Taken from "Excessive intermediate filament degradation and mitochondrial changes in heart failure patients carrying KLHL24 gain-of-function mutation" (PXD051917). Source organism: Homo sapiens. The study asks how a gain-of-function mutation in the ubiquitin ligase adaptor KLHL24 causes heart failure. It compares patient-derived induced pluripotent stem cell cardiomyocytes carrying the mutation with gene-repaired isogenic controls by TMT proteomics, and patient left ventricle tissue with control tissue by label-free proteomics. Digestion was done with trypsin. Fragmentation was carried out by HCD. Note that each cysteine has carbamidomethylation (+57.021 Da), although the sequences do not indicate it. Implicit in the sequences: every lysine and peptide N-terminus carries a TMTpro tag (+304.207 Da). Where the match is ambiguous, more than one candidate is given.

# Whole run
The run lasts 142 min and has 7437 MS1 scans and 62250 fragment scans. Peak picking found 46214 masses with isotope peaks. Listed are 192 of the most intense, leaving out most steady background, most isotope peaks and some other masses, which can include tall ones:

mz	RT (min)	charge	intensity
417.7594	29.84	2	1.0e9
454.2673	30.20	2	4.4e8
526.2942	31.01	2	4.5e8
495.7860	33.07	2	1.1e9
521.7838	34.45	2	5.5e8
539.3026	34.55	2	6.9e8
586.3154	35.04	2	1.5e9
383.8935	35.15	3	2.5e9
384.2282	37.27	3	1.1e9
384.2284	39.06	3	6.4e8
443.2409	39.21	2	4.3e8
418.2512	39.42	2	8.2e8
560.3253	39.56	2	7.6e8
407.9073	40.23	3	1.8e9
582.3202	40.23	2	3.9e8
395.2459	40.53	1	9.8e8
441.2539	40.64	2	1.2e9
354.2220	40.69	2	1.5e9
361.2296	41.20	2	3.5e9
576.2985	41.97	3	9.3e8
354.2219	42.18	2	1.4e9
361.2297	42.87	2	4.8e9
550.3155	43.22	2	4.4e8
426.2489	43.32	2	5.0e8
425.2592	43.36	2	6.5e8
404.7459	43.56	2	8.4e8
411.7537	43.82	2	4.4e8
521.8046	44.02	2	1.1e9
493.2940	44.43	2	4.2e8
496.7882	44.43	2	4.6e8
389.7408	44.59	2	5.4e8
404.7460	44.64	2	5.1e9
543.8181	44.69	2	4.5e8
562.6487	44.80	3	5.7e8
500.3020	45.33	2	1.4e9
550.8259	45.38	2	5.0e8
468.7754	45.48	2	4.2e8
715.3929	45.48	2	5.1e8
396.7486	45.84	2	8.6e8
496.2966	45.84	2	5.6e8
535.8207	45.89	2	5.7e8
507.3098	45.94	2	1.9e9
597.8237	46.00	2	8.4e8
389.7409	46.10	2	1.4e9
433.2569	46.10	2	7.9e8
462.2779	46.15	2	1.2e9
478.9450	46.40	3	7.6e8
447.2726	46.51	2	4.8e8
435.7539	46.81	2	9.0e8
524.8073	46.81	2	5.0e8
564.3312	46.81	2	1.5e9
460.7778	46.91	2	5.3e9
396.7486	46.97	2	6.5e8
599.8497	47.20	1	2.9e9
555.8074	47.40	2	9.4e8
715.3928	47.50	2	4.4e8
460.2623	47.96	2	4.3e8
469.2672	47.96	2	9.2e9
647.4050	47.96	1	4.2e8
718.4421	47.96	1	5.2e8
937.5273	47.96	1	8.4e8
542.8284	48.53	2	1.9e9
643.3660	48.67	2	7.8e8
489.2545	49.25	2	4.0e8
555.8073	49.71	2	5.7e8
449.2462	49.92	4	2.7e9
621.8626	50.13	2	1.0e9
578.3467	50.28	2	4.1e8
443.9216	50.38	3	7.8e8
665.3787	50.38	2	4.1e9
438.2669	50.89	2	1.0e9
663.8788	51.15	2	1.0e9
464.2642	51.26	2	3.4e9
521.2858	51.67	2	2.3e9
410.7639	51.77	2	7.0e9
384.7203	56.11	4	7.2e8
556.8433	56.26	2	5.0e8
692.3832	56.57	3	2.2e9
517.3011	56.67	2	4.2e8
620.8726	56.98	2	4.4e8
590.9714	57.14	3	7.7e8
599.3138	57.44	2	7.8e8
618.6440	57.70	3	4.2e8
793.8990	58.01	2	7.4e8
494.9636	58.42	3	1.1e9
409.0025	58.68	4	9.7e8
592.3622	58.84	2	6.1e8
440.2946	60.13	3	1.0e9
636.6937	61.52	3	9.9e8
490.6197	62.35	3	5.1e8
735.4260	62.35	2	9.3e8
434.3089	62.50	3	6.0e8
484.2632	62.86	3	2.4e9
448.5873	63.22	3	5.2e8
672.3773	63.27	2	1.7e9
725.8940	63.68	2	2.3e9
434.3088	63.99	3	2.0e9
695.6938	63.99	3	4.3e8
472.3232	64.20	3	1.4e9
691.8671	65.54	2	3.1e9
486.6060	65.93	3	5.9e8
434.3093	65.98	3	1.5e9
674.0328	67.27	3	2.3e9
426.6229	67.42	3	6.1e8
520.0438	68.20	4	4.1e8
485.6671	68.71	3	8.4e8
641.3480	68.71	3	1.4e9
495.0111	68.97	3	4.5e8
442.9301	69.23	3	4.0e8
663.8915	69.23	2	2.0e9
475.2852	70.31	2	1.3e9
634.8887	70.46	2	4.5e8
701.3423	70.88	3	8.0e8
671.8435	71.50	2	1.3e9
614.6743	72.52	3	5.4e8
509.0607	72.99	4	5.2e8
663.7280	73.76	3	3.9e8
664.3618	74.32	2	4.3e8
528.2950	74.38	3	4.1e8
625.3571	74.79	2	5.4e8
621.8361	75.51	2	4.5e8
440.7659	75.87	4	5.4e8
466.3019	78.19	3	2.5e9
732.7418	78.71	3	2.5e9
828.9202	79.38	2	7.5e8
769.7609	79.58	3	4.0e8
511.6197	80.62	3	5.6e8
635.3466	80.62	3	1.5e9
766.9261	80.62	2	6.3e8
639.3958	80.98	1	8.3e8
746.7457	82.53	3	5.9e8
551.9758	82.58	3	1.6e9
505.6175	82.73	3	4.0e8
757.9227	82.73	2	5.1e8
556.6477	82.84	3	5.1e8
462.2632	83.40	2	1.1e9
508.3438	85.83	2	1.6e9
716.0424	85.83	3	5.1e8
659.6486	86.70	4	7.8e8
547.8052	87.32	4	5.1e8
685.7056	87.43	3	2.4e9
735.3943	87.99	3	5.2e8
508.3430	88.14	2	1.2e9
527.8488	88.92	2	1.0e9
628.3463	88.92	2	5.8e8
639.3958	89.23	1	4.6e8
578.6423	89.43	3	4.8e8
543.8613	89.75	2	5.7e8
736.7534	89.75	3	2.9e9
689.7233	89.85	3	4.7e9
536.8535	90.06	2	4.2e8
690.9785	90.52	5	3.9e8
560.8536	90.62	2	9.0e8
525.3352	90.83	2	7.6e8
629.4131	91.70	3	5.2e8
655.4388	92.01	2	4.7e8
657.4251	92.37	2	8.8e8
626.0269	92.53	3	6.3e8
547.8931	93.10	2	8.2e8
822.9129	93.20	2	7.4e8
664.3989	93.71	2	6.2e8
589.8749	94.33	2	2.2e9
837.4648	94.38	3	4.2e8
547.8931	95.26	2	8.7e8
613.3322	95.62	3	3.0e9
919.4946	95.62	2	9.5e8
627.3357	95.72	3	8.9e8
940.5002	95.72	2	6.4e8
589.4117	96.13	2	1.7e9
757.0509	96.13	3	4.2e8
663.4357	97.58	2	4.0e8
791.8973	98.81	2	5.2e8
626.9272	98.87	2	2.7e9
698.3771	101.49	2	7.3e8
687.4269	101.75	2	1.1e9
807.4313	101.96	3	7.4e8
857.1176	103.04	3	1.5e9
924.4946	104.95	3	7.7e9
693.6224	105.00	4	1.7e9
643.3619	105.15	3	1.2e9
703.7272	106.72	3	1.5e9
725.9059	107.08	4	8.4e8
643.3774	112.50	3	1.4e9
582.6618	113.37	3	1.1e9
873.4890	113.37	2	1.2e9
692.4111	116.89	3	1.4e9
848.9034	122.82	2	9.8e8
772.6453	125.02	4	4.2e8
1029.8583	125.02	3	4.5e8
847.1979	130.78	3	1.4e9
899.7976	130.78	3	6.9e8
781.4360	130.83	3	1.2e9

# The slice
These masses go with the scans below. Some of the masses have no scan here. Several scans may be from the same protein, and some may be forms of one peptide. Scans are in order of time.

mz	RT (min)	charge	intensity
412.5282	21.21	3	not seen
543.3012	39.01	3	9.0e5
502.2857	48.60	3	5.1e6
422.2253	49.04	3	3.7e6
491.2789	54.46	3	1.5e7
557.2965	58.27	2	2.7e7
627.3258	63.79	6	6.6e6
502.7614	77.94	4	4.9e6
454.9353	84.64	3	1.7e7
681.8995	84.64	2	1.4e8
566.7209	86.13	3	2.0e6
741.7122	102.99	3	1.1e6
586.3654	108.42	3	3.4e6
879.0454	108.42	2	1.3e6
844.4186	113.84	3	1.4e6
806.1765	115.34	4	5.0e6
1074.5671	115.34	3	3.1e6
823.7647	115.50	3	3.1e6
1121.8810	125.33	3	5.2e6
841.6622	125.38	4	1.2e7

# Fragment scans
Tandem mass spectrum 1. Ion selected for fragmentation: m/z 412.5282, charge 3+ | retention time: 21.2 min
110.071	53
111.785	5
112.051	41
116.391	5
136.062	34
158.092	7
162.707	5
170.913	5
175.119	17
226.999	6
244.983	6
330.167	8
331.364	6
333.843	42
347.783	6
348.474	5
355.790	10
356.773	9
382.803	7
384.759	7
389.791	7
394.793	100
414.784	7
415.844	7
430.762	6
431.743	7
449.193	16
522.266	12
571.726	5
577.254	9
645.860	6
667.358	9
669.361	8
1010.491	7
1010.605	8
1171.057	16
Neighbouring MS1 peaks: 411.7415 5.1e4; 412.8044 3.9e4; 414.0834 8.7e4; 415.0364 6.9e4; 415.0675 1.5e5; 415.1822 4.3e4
Top candidate: CGHQGCGR
Confidence in the match: 70%
Competing matches: anything else - 30%
Labelled peaks: [(175.119, "y1 +R"), (449.193, "y4 +GCG"), (577.254, "y5 +Q"), (522.266, "b2 +CG"), (330.167, "b3++ +H"), (158.092, "y1-NH3"), (110.071, "immonium H")]

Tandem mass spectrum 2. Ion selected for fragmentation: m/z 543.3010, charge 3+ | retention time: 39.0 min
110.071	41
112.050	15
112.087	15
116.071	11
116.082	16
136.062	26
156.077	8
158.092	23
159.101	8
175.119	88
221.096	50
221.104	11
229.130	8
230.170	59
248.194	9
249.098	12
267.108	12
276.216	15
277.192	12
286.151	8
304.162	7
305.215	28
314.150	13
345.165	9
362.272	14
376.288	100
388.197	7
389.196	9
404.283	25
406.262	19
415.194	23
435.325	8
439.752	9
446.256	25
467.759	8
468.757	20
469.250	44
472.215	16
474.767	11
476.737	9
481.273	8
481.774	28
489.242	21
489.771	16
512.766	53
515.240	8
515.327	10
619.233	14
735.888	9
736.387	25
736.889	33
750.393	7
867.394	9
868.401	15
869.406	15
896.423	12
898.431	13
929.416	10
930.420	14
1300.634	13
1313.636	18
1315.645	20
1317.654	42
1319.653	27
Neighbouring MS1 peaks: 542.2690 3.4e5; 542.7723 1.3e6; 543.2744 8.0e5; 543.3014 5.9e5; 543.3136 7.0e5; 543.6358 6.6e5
Top candidate: ESKNEQER
Confidence in the match: 90%
Competing matches: none found
Labelled peaks: [(175.119, "y1 +R"), (304.162, "y2 +E"), (158.092, "y1-NH3"), (286.151, "y2-H2O"), (415.194, "y3-NH3"), (406.262, "a1"), (112.087, "immonium R-NH3"), (305.215, "cleaved tag")]

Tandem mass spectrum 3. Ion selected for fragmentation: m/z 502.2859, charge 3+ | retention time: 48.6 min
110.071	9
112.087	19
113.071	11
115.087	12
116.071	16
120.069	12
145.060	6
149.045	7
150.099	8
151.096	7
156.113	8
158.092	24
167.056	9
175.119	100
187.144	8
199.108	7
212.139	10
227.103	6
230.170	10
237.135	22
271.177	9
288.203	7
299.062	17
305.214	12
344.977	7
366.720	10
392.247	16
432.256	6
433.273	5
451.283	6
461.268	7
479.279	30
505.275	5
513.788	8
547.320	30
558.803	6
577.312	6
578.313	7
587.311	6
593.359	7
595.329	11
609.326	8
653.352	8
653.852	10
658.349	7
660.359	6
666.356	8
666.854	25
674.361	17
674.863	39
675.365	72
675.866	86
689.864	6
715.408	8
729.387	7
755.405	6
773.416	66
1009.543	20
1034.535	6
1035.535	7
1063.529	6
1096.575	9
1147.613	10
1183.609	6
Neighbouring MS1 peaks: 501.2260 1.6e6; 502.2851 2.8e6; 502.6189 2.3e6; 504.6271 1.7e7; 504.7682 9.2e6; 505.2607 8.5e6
Top candidate: SSPRPEGTTLR
Confidence in the match: 99%
Competing matches: none found
Labelled peaks: [(175.119, "y1 +R"), (288.203, "y2 +L"), (547.320, "y5 +GTT"), (773.416, "y7 +PE"), (513.788, "y9++ +PR"), (392.247, "b1 +S"), (479.279, "b2 +S"), (366.720, "b4++ +PR"), (558.803, "b8++"), (609.326, "b9++ +T"), (158.092, "y1-NH3"), (271.177, "y2-NH3"), (658.349, "y6-H2O"), (755.405, "y7-H2O"), (1009.543, "y9-NH3"), (505.275, "y9-NH3++"), (1096.575, "y10-NH3"), (461.268, "b2-H2O"), (715.408, "b4-NH3"), (451.283, "a2"), (199.108, "int. PE-CO"), (227.103, "int. PE"), (112.087, "immonium R-NH3"), (305.214, "cleaved tag")]

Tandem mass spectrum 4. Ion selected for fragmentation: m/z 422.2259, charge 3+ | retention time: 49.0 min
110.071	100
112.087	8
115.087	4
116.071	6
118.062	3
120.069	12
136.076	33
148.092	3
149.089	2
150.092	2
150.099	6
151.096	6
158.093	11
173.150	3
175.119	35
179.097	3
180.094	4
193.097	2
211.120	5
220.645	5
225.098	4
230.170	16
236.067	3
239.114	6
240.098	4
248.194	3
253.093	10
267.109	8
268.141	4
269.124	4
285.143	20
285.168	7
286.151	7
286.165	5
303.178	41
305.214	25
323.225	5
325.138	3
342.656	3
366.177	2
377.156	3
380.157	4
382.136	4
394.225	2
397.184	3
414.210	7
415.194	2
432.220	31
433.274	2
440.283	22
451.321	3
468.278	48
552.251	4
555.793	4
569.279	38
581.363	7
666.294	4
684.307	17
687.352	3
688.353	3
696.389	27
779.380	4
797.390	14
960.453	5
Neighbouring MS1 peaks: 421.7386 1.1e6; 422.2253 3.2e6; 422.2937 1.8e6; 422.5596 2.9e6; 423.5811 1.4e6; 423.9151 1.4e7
Top candidate: YLDHEQR
Confidence in the match: 99%
Competing matches: none found
Labelled peaks: [(175.119, "y1 +R"), (303.178, "y2 +Q"), (432.220, "y3 +E"), (569.279, "y4 +H"), (285.143, "y4++"), (684.307, "y5 +D"), (342.656, "y5++"), (797.390, "y6 +L"), (468.278, "b1 +Y"), (581.363, "b2 +L"), (696.389, "b3 +D"), (158.093, "y1-NH3"), (285.168, "y2-H2O"), (286.151, "y2-NH3"), (414.210, "y3-H2O"), (415.194, "y3-NH3"), (552.251, "y4-NH3"), (666.294, "y5-H2O"), (779.380, "y6-H2O"), (440.283, "a1"), (225.098, "int. DH-CO"), (239.114, "int. HE-CO"), (253.093, "int. DH"), (267.109, "int. HE"), (366.177, "int. LDH"), (382.136, "int. DHE"), (110.071, "immonium H"), (112.087, "immonium R-NH3"), (136.076, "immonium Y"), (305.214, "cleaved tag")]

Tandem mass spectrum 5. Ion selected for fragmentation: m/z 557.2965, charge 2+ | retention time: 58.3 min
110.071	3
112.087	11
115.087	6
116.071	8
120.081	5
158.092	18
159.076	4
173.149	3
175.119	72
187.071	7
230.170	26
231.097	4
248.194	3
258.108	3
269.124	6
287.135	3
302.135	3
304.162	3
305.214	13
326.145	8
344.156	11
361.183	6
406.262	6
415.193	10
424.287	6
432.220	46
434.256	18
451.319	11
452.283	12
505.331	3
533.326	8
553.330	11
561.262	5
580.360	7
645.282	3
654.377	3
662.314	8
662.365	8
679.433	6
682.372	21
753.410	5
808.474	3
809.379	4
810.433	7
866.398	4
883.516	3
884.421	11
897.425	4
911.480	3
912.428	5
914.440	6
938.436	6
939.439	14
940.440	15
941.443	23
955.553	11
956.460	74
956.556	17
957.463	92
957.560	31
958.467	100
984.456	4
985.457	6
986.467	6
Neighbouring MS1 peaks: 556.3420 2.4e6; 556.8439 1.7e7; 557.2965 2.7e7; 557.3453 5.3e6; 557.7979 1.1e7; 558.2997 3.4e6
Top candidate: FTEAGER
Confidence in the match: 99%
Competing matches: none found
Labelled peaks: [(175.119, "y1 +R"), (304.162, "y2 +E"), (361.183, "y3 +G"), (432.220, "y4 +A"), (561.262, "y5 +E"), (662.314, "y6 +T"), (452.283, "b1 +F"), (553.330, "b2 +T"), (682.372, "b3 +E"), (753.410, "b4 +A"), (810.433, "b5 +G"), (158.092, "y1-NH3"), (287.135, "y2-NH3"), (344.156, "y3-NH3"), (415.193, "y4-NH3"), (645.282, "y6-NH3"), (424.287, "a1"), (654.377, "a3"), (258.108, "int. EAG"), (302.135, "int. TEA"), (112.087, "immonium R-NH3"), (120.081, "immonium F"), (305.214, "cleaved tag")]

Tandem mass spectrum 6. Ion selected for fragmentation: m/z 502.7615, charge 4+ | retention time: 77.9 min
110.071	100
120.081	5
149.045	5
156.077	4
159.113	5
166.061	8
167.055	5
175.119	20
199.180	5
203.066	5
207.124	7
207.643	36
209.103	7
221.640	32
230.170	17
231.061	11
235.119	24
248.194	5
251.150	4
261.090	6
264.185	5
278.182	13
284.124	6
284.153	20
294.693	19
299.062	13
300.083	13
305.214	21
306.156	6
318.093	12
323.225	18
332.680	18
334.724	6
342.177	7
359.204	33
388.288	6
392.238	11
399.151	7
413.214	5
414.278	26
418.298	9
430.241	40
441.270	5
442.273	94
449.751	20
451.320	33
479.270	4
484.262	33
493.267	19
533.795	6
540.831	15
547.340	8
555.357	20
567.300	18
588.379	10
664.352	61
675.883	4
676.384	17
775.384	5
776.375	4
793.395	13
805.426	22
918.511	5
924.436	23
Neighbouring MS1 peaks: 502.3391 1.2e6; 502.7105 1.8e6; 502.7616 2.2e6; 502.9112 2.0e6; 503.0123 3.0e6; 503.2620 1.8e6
Top candidate: HLLDDSVMEPHAPSR
Confidence in the match: 99%
Competing matches: none found
Labelled peaks: [(175.119, "y1 +R"), (359.204, "y3 +PS"), (430.241, "y4 +A"), (567.300, "y5 +H"), (284.153, "y5++"), (664.352, "y6 +P"), (332.680, "y6++"), (793.395, "y7 +E"), (924.436, "y8 +M"), (442.273, "b1 +H"), (221.640, "b1++"), (555.357, "b2 +L"), (278.182, "b2++"), (334.724, "b3++ +L"), (392.238, "b4++ +D"), (449.751, "b5++ +D"), (493.267, "b6++ +S"), (342.177, "y3-NH3"), (413.214, "y4-NH3"), (775.384, "y7-H2O"), (776.375, "y7-NH3"), (484.262, "b6-H2O++"), (533.795, "b7-H2O++"), (414.278, "a1"), (203.066, "int. DS"), (207.124, "int. PH-CO"), (209.103, "int. HA"), (231.061, "int. DD"), (235.119, "int. PH"), (261.090, "int. ME"), (300.083, "int. DDS-H2O"), (306.156, "int. PHA"), (318.093, "int. DDS"), (110.071, "immonium H"), (305.214, "cleaved tag")]

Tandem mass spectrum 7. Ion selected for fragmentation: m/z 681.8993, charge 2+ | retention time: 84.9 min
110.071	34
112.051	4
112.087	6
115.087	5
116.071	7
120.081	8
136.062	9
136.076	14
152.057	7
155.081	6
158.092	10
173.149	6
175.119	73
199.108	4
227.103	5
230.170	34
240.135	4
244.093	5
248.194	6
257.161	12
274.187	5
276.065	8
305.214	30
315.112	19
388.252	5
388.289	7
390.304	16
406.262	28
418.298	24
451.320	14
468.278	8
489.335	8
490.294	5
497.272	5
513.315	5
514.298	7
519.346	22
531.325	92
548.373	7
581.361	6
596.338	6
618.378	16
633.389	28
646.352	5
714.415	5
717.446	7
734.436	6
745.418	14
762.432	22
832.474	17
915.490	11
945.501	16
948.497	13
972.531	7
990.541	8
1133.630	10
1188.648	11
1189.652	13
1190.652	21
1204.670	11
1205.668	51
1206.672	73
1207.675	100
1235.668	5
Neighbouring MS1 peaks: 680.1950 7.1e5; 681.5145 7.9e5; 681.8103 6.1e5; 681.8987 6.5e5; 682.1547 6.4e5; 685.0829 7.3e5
Top candidate: IAEVDASVVR
Confidence in the match: 99%
Competing matches: none found
Labelled peaks: [(175.119, "y1 +R"), (274.187, "y2 +V"), (531.325, "y5 +ASV"), (646.352, "y6 +D"), (745.418, "y7 +V"), (945.501, "y9 +AE"), (418.298, "b1 +I"), (489.335, "b2 +A"), (618.378, "b3 +E"), (717.446, "b4 +V"), (832.474, "b5 +D"), (990.541, "b7 +AS"), (158.092, "y1-NH3"), (257.161, "y2-NH3"), (513.315, "y5-H2O"), (514.298, "y5-NH3"), (972.531, "b7-H2O"), (390.304, "a1"), (112.087, "immonium R-NH3"), (305.214, "cleaved tag")]

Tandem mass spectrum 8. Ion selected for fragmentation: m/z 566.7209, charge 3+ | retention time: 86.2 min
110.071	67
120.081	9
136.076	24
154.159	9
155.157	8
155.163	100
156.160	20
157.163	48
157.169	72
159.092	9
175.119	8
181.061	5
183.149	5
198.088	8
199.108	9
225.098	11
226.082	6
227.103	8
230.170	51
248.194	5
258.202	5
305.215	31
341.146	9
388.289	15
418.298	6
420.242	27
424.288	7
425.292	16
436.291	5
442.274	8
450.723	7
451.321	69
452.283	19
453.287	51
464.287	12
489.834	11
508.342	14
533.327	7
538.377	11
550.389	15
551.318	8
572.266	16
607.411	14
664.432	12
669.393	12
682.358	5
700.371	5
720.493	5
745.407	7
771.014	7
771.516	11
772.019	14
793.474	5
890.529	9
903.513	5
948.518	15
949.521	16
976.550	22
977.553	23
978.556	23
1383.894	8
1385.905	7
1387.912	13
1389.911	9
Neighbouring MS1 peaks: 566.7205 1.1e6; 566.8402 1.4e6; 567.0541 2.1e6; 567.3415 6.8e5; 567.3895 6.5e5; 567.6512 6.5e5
Top candidate: KLQIGVK
Confidence in the match: 90%
Competing matches: none found
Labelled peaks: [(451.321, "y1 +K"), (550.389, "y2 +V"), (607.411, "y3 +G"), (720.493, "y4 +I"), (489.834, "b3++ +KLQ"), (305.215, "cleaved tag")]

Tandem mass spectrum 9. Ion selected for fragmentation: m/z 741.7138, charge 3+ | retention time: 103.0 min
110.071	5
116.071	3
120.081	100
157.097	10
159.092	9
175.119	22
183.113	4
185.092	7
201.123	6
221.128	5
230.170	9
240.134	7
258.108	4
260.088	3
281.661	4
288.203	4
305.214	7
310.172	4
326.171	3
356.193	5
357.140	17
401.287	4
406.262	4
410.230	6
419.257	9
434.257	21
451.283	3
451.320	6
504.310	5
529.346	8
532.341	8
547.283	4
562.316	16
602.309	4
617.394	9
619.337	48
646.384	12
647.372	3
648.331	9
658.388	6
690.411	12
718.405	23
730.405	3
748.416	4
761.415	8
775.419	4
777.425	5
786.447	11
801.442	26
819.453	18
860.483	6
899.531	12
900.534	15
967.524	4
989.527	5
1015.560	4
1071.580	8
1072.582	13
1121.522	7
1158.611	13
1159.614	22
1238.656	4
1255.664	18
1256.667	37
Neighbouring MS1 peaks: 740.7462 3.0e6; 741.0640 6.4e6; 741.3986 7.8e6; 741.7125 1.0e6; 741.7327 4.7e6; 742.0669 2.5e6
Top candidate: NINMDNDLEVLTSSPTR
Confidence in the match: 90%
Competing matches: none found
Labelled peaks: [(175.119, "y1 +R"), (547.283, "y5"), (648.331, "y6 +T"), (761.415, "y7 +L"), (860.483, "y8 +V"), (989.527, "y9 +E"), (419.257, "b1 +N"), (532.341, "b2 +I"), (646.384, "b3 +N"), (777.425, "b4 +M"), (1121.522, "b7 +DND"), (356.193, "y3-NH3"), (305.214, "cleaved tag")]

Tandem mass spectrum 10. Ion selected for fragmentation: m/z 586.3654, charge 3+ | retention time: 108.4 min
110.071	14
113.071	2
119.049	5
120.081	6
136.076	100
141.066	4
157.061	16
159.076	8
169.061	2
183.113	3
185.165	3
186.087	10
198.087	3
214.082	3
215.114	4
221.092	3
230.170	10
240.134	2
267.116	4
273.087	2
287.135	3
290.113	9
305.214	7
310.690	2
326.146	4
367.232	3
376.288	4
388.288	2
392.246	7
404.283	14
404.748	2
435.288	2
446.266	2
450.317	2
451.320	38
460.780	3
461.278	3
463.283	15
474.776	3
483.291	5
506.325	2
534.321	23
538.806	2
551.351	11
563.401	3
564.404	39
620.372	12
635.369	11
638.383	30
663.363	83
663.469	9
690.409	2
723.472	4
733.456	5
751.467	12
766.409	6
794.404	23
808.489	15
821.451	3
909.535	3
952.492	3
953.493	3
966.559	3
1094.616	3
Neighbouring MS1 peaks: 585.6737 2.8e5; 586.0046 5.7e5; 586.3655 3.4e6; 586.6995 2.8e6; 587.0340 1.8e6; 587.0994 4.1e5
Top candidate: VFSLGTGQVIK
Confidence in the match: 99%
Competing matches: none found
Labelled peaks: [(451.320, "y1 +K"), (564.404, "y2 +I"), (663.469, "y3 +V"), (404.283, "b1 +V"), (551.351, "b2 +F"), (638.383, "b3 +S"), (751.467, "b4 +L"), (808.489, "b5 +G"), (909.535, "b6 +T"), (966.559, "b7 +G"), (1094.616, "b8 +Q"), (620.372, "b3-H2O"), (733.456, "b4-H2O"), (376.288, "a1"), (723.472, "a4"), (287.135, "int. TGQ"), (120.081, "immonium F"), (305.214, "cleaved tag")]

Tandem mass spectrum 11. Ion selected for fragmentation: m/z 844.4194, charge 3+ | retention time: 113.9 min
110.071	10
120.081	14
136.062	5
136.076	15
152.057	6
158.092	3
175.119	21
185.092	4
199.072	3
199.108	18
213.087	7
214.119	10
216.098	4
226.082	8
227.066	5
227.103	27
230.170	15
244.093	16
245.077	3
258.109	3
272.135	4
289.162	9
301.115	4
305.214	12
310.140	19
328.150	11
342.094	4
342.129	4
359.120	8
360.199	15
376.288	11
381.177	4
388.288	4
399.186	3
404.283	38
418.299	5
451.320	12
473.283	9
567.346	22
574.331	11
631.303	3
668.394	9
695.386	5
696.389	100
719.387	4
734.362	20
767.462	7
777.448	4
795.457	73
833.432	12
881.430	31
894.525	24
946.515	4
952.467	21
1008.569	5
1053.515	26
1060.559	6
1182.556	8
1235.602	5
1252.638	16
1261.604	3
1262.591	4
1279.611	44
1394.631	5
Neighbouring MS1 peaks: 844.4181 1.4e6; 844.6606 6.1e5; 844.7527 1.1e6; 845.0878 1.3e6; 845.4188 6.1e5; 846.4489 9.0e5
Top candidate: VYEVVNEDPETAFCTLANR
Confidence in the match: 99%
Competing matches: none found
Labelled peaks: [(175.119, "y1 +R"), (289.162, "y2 +N"), (360.199, "y3 +A"), (473.283, "y4 +L"), (574.331, "y5 +T"), (734.362, "y6 +C"), (881.430, "y7 +F"), (952.467, "y8 +A"), (1053.515, "y9 +T"), (1182.556, "y10 +E"), (1279.611, "y11 +P"), (1394.631, "y12 +D"), (404.283, "b1 +V"), (567.346, "b2 +Y"), (696.389, "b3 +E"), (795.457, "b4 +V"), (894.525, "b5 +V"), (1008.569, "b6 +N"), (1252.638, "b8 +ED"), (158.092, "y1-NH3"), (272.135, "y2-NH3"), (1261.604, "y11-H2O"), (1262.591, "y11-NH3"), (631.303, "y11-H2O++"), (777.448, "b4-H2O"), (1235.602, "b8-NH3"), (376.288, "a1"), (668.394, "a3"), (767.462, "a4"), (185.092, "int. DP-CO"), (199.108, "int. PE-CO"), (213.087, "int. DP"), (214.119, "int. VN"), (216.098, "int. NE-CO"), (226.082, "int. NE-H2O"), (227.066, "int. ED-H2O"), (227.103, "int. PE"), (244.093, "int. NE"), (245.077, "int. ED"), (310.140, "int. PET-H2O"), (328.150, "int. PET"), (342.129, "int. EDP"), (359.120, "int. NED"), (399.186, "int. PETA"), (120.081, "immonium F"), (136.076, "immonium Y"), (305.214, "cleaved tag")]

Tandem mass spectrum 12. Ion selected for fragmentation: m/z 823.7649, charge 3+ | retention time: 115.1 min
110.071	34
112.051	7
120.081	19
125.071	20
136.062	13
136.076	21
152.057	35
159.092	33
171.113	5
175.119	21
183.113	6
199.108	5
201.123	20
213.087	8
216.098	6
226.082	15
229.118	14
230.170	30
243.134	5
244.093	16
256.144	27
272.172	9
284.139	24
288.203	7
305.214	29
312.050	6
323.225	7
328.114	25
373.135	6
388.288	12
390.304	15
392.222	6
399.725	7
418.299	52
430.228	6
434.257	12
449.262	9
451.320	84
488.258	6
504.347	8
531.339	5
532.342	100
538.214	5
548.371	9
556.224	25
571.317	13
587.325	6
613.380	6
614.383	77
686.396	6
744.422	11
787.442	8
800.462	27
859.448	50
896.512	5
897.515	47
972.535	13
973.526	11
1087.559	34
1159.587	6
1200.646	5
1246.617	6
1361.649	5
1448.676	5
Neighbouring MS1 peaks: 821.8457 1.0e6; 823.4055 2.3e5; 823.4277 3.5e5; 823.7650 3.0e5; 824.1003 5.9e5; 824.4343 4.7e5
Top candidate: INPDDIDLENEPWYK
Confidence in the match: 99%
Competing matches: none found
Labelled peaks: [(451.320, "y1 +K"), (614.383, "y2 +Y"), (800.462, "y3 +W"), (897.515, "y4 +P"), (449.262, "y4++"), (418.299, "b1 +I"), (532.342, "b2 +N"), (744.422, "b4 +PD"), (859.448, "b5 +D"), (972.535, "b6 +I"), (1087.559, "b7 +D"), (1200.646, "b8 +L"), (392.222, "y3-NH3++"), (390.304, "a1"), (504.347, "a2"), (201.123, "int. DI-CO"), (213.087, "int. PD"), (216.098, "int. EN-CO"), (226.082, "int. EN-H2O"), (229.118, "int. DI"), (243.134, "int. LE"), (244.093, "int. EN"), (256.144, "int. PW-CO"), (284.139, "int. PW"), (328.114, "int. PDD"), (373.135, "int. ENE"), (556.224, "int. PDDID"), (136.076, "immonium Y"), (159.092, "immonium W"), (305.214, "cleaved tag")]

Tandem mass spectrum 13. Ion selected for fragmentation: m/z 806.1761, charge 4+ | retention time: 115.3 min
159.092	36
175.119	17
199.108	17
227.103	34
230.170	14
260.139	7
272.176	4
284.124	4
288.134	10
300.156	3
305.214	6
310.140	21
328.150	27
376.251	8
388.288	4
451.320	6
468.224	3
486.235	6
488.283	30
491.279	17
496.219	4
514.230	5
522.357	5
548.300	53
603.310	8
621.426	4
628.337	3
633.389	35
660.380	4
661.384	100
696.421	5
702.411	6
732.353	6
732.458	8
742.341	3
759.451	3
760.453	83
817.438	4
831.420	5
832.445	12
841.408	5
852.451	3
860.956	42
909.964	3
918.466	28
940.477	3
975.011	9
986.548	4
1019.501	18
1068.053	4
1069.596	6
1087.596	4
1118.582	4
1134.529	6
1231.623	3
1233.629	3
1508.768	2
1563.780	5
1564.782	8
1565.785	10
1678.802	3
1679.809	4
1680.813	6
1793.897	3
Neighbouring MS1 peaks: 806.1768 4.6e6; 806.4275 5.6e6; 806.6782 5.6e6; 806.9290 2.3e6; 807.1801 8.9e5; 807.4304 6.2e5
Top candidate: ADGIVPETWIDGPKDTSVEDALER
Confidence in the match: 99%
Competing matches: none found
Labelled peaks: [(175.119, "y1 +R"), (488.283, "y4 +ALE"), (603.310, "y5 +D"), (732.353, "y6 +E"), (831.420, "y7 +V"), (1019.501, "y9 +TS"), (1134.529, "y10 +D"), (832.445, "y12++ +PK"), (860.956, "y13++ +G"), (975.011, "y15++ +ID"), (1068.053, "y16++ +W"), (1118.582, "y17++ +T"), (1231.623, "y19++ +PE"), (376.251, "b1 +A"), (491.279, "b2 +D"), (548.300, "b3 +G"), (661.384, "b4 +I"), (760.453, "b5 +V"), (986.548, "b7 +PE"), (1087.596, "b8 +T"), (909.964, "y14-NH3++"), (633.389, "a4"), (732.458, "a5"), (199.108, "int. PE-CO"), (227.103, "int. PE"), (260.139, "int. TW-CO"), (288.134, "int. TW"), (300.156, "int. DAL"), (310.140, "int. PET-H2O"), (328.150, "int. PET"), (514.230, "int. PETW"), (702.411, "int. DGPK"), (742.341, "int. PETWID"), (159.092, "immonium W"), (305.214, "cleaved tag")]

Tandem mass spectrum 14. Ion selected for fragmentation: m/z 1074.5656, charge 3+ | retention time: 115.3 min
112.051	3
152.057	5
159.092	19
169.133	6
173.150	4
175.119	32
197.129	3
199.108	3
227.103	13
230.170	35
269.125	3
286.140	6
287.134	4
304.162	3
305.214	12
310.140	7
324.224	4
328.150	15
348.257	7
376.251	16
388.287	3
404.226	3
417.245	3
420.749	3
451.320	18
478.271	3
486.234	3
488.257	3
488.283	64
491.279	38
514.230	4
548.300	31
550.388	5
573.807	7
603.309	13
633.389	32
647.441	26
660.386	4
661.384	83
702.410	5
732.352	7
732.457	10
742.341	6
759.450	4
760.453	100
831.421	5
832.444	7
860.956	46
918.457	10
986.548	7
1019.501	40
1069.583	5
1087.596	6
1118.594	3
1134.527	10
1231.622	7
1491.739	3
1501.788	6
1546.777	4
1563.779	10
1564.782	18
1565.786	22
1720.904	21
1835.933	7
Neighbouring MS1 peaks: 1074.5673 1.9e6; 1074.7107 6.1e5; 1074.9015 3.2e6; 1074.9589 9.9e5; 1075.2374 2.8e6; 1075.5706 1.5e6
Same neutral mass as scan 13, at another charge and at about the same time. Recurring here: scan 13's y5, y6, y7, y9, y10, y12++, y13++ and y19++.
Top candidate: ADGIVPETWIDGPKDTSVEDALER
Confidence in the match: 99%
Competing matches: none found
Labelled peaks: [(175.119, "y1 +R"), (304.162, "y2 +E"), (417.245, "y3 +L"), (488.283, "y4 +A"), (603.309, "y5 +D"), (732.352, "y6 +E"), (831.421, "y7 +V"), (918.457, "y8 +S"), (1019.501, "y9 +T"), (1134.527, "y10 +D"), (832.444, "y12++ +PK"), (1720.904, "y13 +G"), (860.956, "y13++"), (1835.933, "y14 +D"), (1231.622, "y19++"), (376.251, "b1 +A"), (491.279, "b2 +D"), (548.300, "b3 +G"), (661.384, "b4 +I"), (760.453, "b5 +V"), (986.548, "b7 +PE"), (1087.596, "b8 +T"), (1501.788, "b11 +WID"), (287.134, "y2-NH3"), (1069.583, "b8-H2O"), (348.257, "a1"), (633.389, "a4"), (732.457, "a5"), (169.133, "int. VP-CO"), (197.129, "int. VP"), (199.108, "int. PE-CO"), (227.103, "int. PE"), (286.140, "int. DGI"), (310.140, "int. PET-H2O"), (328.150, "int. PET"), (514.230, "int. PETW"), (702.410, "int. DGPK"), (742.341, "int. PETWID"), (159.092, "immonium W"), (305.214, "cleaved tag")]

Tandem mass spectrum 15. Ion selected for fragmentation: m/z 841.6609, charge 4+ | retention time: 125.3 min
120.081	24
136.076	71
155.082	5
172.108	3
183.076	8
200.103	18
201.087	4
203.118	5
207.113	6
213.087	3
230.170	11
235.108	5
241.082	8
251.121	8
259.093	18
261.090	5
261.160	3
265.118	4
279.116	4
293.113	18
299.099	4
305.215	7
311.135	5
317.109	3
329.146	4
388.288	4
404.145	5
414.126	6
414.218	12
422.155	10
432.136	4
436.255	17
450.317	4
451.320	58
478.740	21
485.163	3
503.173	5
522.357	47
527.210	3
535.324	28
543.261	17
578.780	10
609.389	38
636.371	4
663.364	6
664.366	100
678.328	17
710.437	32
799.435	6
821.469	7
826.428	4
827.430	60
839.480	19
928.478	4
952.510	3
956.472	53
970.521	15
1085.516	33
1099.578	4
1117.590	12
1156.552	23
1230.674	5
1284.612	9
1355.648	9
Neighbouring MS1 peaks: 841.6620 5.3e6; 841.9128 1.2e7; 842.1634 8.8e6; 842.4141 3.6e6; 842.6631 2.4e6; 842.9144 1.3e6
Top candidate: MVEYEEAQAYADDNSLLFMETSAK
Confidence in the match: 99%
Competing matches: none found
Labelled peaks: [(451.320, "y1 +K"), (522.357, "y2 +A"), (609.389, "y3 +S"), (710.437, "y4 +T"), (839.480, "y5 +E"), (970.521, "y6 +M"), (1117.590, "y7 +F"), (1230.674, "y8 +L"), (436.255, "b1 +M"), (535.324, "b2 +V"), (664.366, "b3 +E"), (827.430, "b4 +Y"), (956.472, "b5 +E"), (1085.516, "b6 +E"), (1156.552, "b7 +A"), (1284.612, "b8 +Q"), (1355.648, "b9 +A"), (821.469, "y5-H2O"), (952.510, "y6-H2O"), (1099.578, "y7-H2O"), (636.371, "a3"), (799.435, "a4"), (928.478, "a5"), (172.108, "int. AQ-CO"), (183.076, "int. EA-H2O"), (200.103, "int. AQ"), (201.087, "int. EA"), (207.113, "int. AY-CO"), (235.108, "int. AY"), (241.082, "int. EE-H2O"), (251.121, "int. FM-CO"), (259.093, "int. EE"), (261.090, "int. ME"), (261.160, "int. LF"), (265.118, "int. EY-CO"), (279.116, "int. FM"), (293.113, "int. EY"), (299.099, "int. DNS-H2O"), (311.135, "int. EAQ-H2O"), (317.109, "int. DNS"), (329.146, "int. EAQ"), (404.145, "int. EYE-H2O"), (422.155, "int. EYE"), (432.136, "int. DDNS"), (120.081, "immonium F"), (136.076, "immonium Y"), (305.215, "cleaved tag")]

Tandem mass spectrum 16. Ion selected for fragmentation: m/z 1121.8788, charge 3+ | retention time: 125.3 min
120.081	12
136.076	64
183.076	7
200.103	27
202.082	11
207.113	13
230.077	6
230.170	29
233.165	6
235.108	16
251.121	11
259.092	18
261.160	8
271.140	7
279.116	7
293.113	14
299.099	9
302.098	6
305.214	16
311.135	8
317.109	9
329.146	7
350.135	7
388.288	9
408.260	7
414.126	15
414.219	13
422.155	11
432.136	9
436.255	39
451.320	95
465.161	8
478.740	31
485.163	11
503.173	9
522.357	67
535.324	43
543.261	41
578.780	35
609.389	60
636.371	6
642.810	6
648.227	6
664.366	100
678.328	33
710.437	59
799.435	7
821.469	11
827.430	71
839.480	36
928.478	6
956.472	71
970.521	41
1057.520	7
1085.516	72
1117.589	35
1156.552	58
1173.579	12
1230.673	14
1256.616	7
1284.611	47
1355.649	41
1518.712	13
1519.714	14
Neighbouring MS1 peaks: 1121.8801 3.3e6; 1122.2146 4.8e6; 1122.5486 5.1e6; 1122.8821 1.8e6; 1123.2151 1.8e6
Same neutral mass as scan 15, in a different charge state and at about the same time. Recurring here: scan 15's y1, y2, y3, y4, y5, y6, y7 and y8.
Top candidate: MVEYEEAQAYADDNSLLFMETSAK
Confidence in the match: 99%
Competing matches: none found
Labelled peaks: [(451.320, "y1 +K"), (522.357, "y2 +A"), (609.389, "y3 +S"), (710.437, "y4 +T"), (839.480, "y5 +E"), (970.521, "y6 +M"), (1117.589, "y7 +F"), (1230.673, "y8 +L"), (436.255, "b1 +M"), (535.324, "b2 +V"), (664.366, "b3 +E"), (827.430, "b4 +Y"), (956.472, "b5 +E"), (1085.516, "b6 +E"), (1156.552, "b7 +A"), (1284.611, "b8 +Q"), (1355.649, "b9 +A"), (1518.712, "b10 +Y"), (821.469, "y5-H2O"), (408.260, "a1"), (636.371, "a3"), (799.435, "a4"), (928.478, "a5"), (1057.520, "a6"), (1256.616, "a8"), (200.103, "int. AQ"), (202.082, "int. NS"), (207.113, "int. AY-CO"), (230.077, "int. DN"), (233.165, "int. LF-CO"), (235.108, "int. AY"), (251.121, "int. FM-CO"), (259.092, "int. EE"), (261.160, "int. LF"), (271.140, "int. AQA"), (279.116, "int. FM"), (293.113, "int. EY"), (299.099, "int. DNS-H2O"), (302.098, "int. ADD"), (311.135, "int. EAQ-H2O"), (317.109, "int. DNS"), (329.146, "int. EAQ"), (350.135, "int. YAD"), (422.155, "int. EYE"), (432.136, "int. DDNS"), (465.161, "int. YADD"), (120.081, "immonium F"), (136.076, "immonium Y"), (305.214, "cleaved tag"), (1519.714, "b10 iso1")]

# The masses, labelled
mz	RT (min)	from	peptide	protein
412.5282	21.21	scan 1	CGHQGCGR (uncertain)	USP16, if the peptide is right
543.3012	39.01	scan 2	ESKNEQER	USP16
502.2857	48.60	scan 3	SSPRPEGTTLR	SPEG
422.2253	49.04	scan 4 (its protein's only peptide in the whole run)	YLDHEQR	PPP2R3A (rests on one peptide)
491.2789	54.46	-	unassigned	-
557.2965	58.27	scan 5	FTEAGER	MRPL24
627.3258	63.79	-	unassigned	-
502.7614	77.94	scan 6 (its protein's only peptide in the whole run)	HLLDDSVMEPHAPSR	RALGPS2 (rests on one peptide)
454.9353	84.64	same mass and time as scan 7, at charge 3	IAEVDASVVR	UQCRC1
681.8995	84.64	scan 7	IAEVDASVVR	UQCRC1
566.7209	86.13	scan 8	KLQIGVK	FKBP2
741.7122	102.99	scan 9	NINMDNDLEVLTSSPTR	USP16
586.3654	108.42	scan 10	VFSLGTGQVIK	FKBP2
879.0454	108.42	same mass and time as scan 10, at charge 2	VFSLGTGQVIK	FKBP2
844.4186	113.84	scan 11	VYEVVNEDPETAFCTLANR	USP16
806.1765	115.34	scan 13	ADGIVPETWIDGPKDTSVEDALER	MRPL24
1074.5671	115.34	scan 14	ADGIVPETWIDGPKDTSVEDALER	MRPL24
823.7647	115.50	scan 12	INPDDIDLENEPWYK	SORBS2
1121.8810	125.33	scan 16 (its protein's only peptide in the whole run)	MVEYEEAQAYADDNSLLFMETSAK	RAB5B (rests on one peptide)
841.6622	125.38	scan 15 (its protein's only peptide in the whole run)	MVEYEEAQAYADDNSLLFMETSAK	RAB5B (rests on one peptide)

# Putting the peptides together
- Scans 2, 9 and 11: 3 peptides of Ubiquitin carboxyl-terminal hydrolase 16 (USP16, Q9Y5T5). These scans cover residues 167-174, 539-555 and 605-623 of its 823 residues. Scan 1 may belong here too.
- Scans 5, 13 and 14: 2 peptides of Large ribosomal subunit protein uL24m (MRPL24, Q96A35). These scans cover residues 137-143 and 162-185 of its 216 residues.
- Scans 8 and 10: 2 peptides of Peptidyl-prolyl cis-trans isomerase FKBP2 (FKBP2, P26885). These scans cover residues 30-36 and 77-87 of its 142 residues.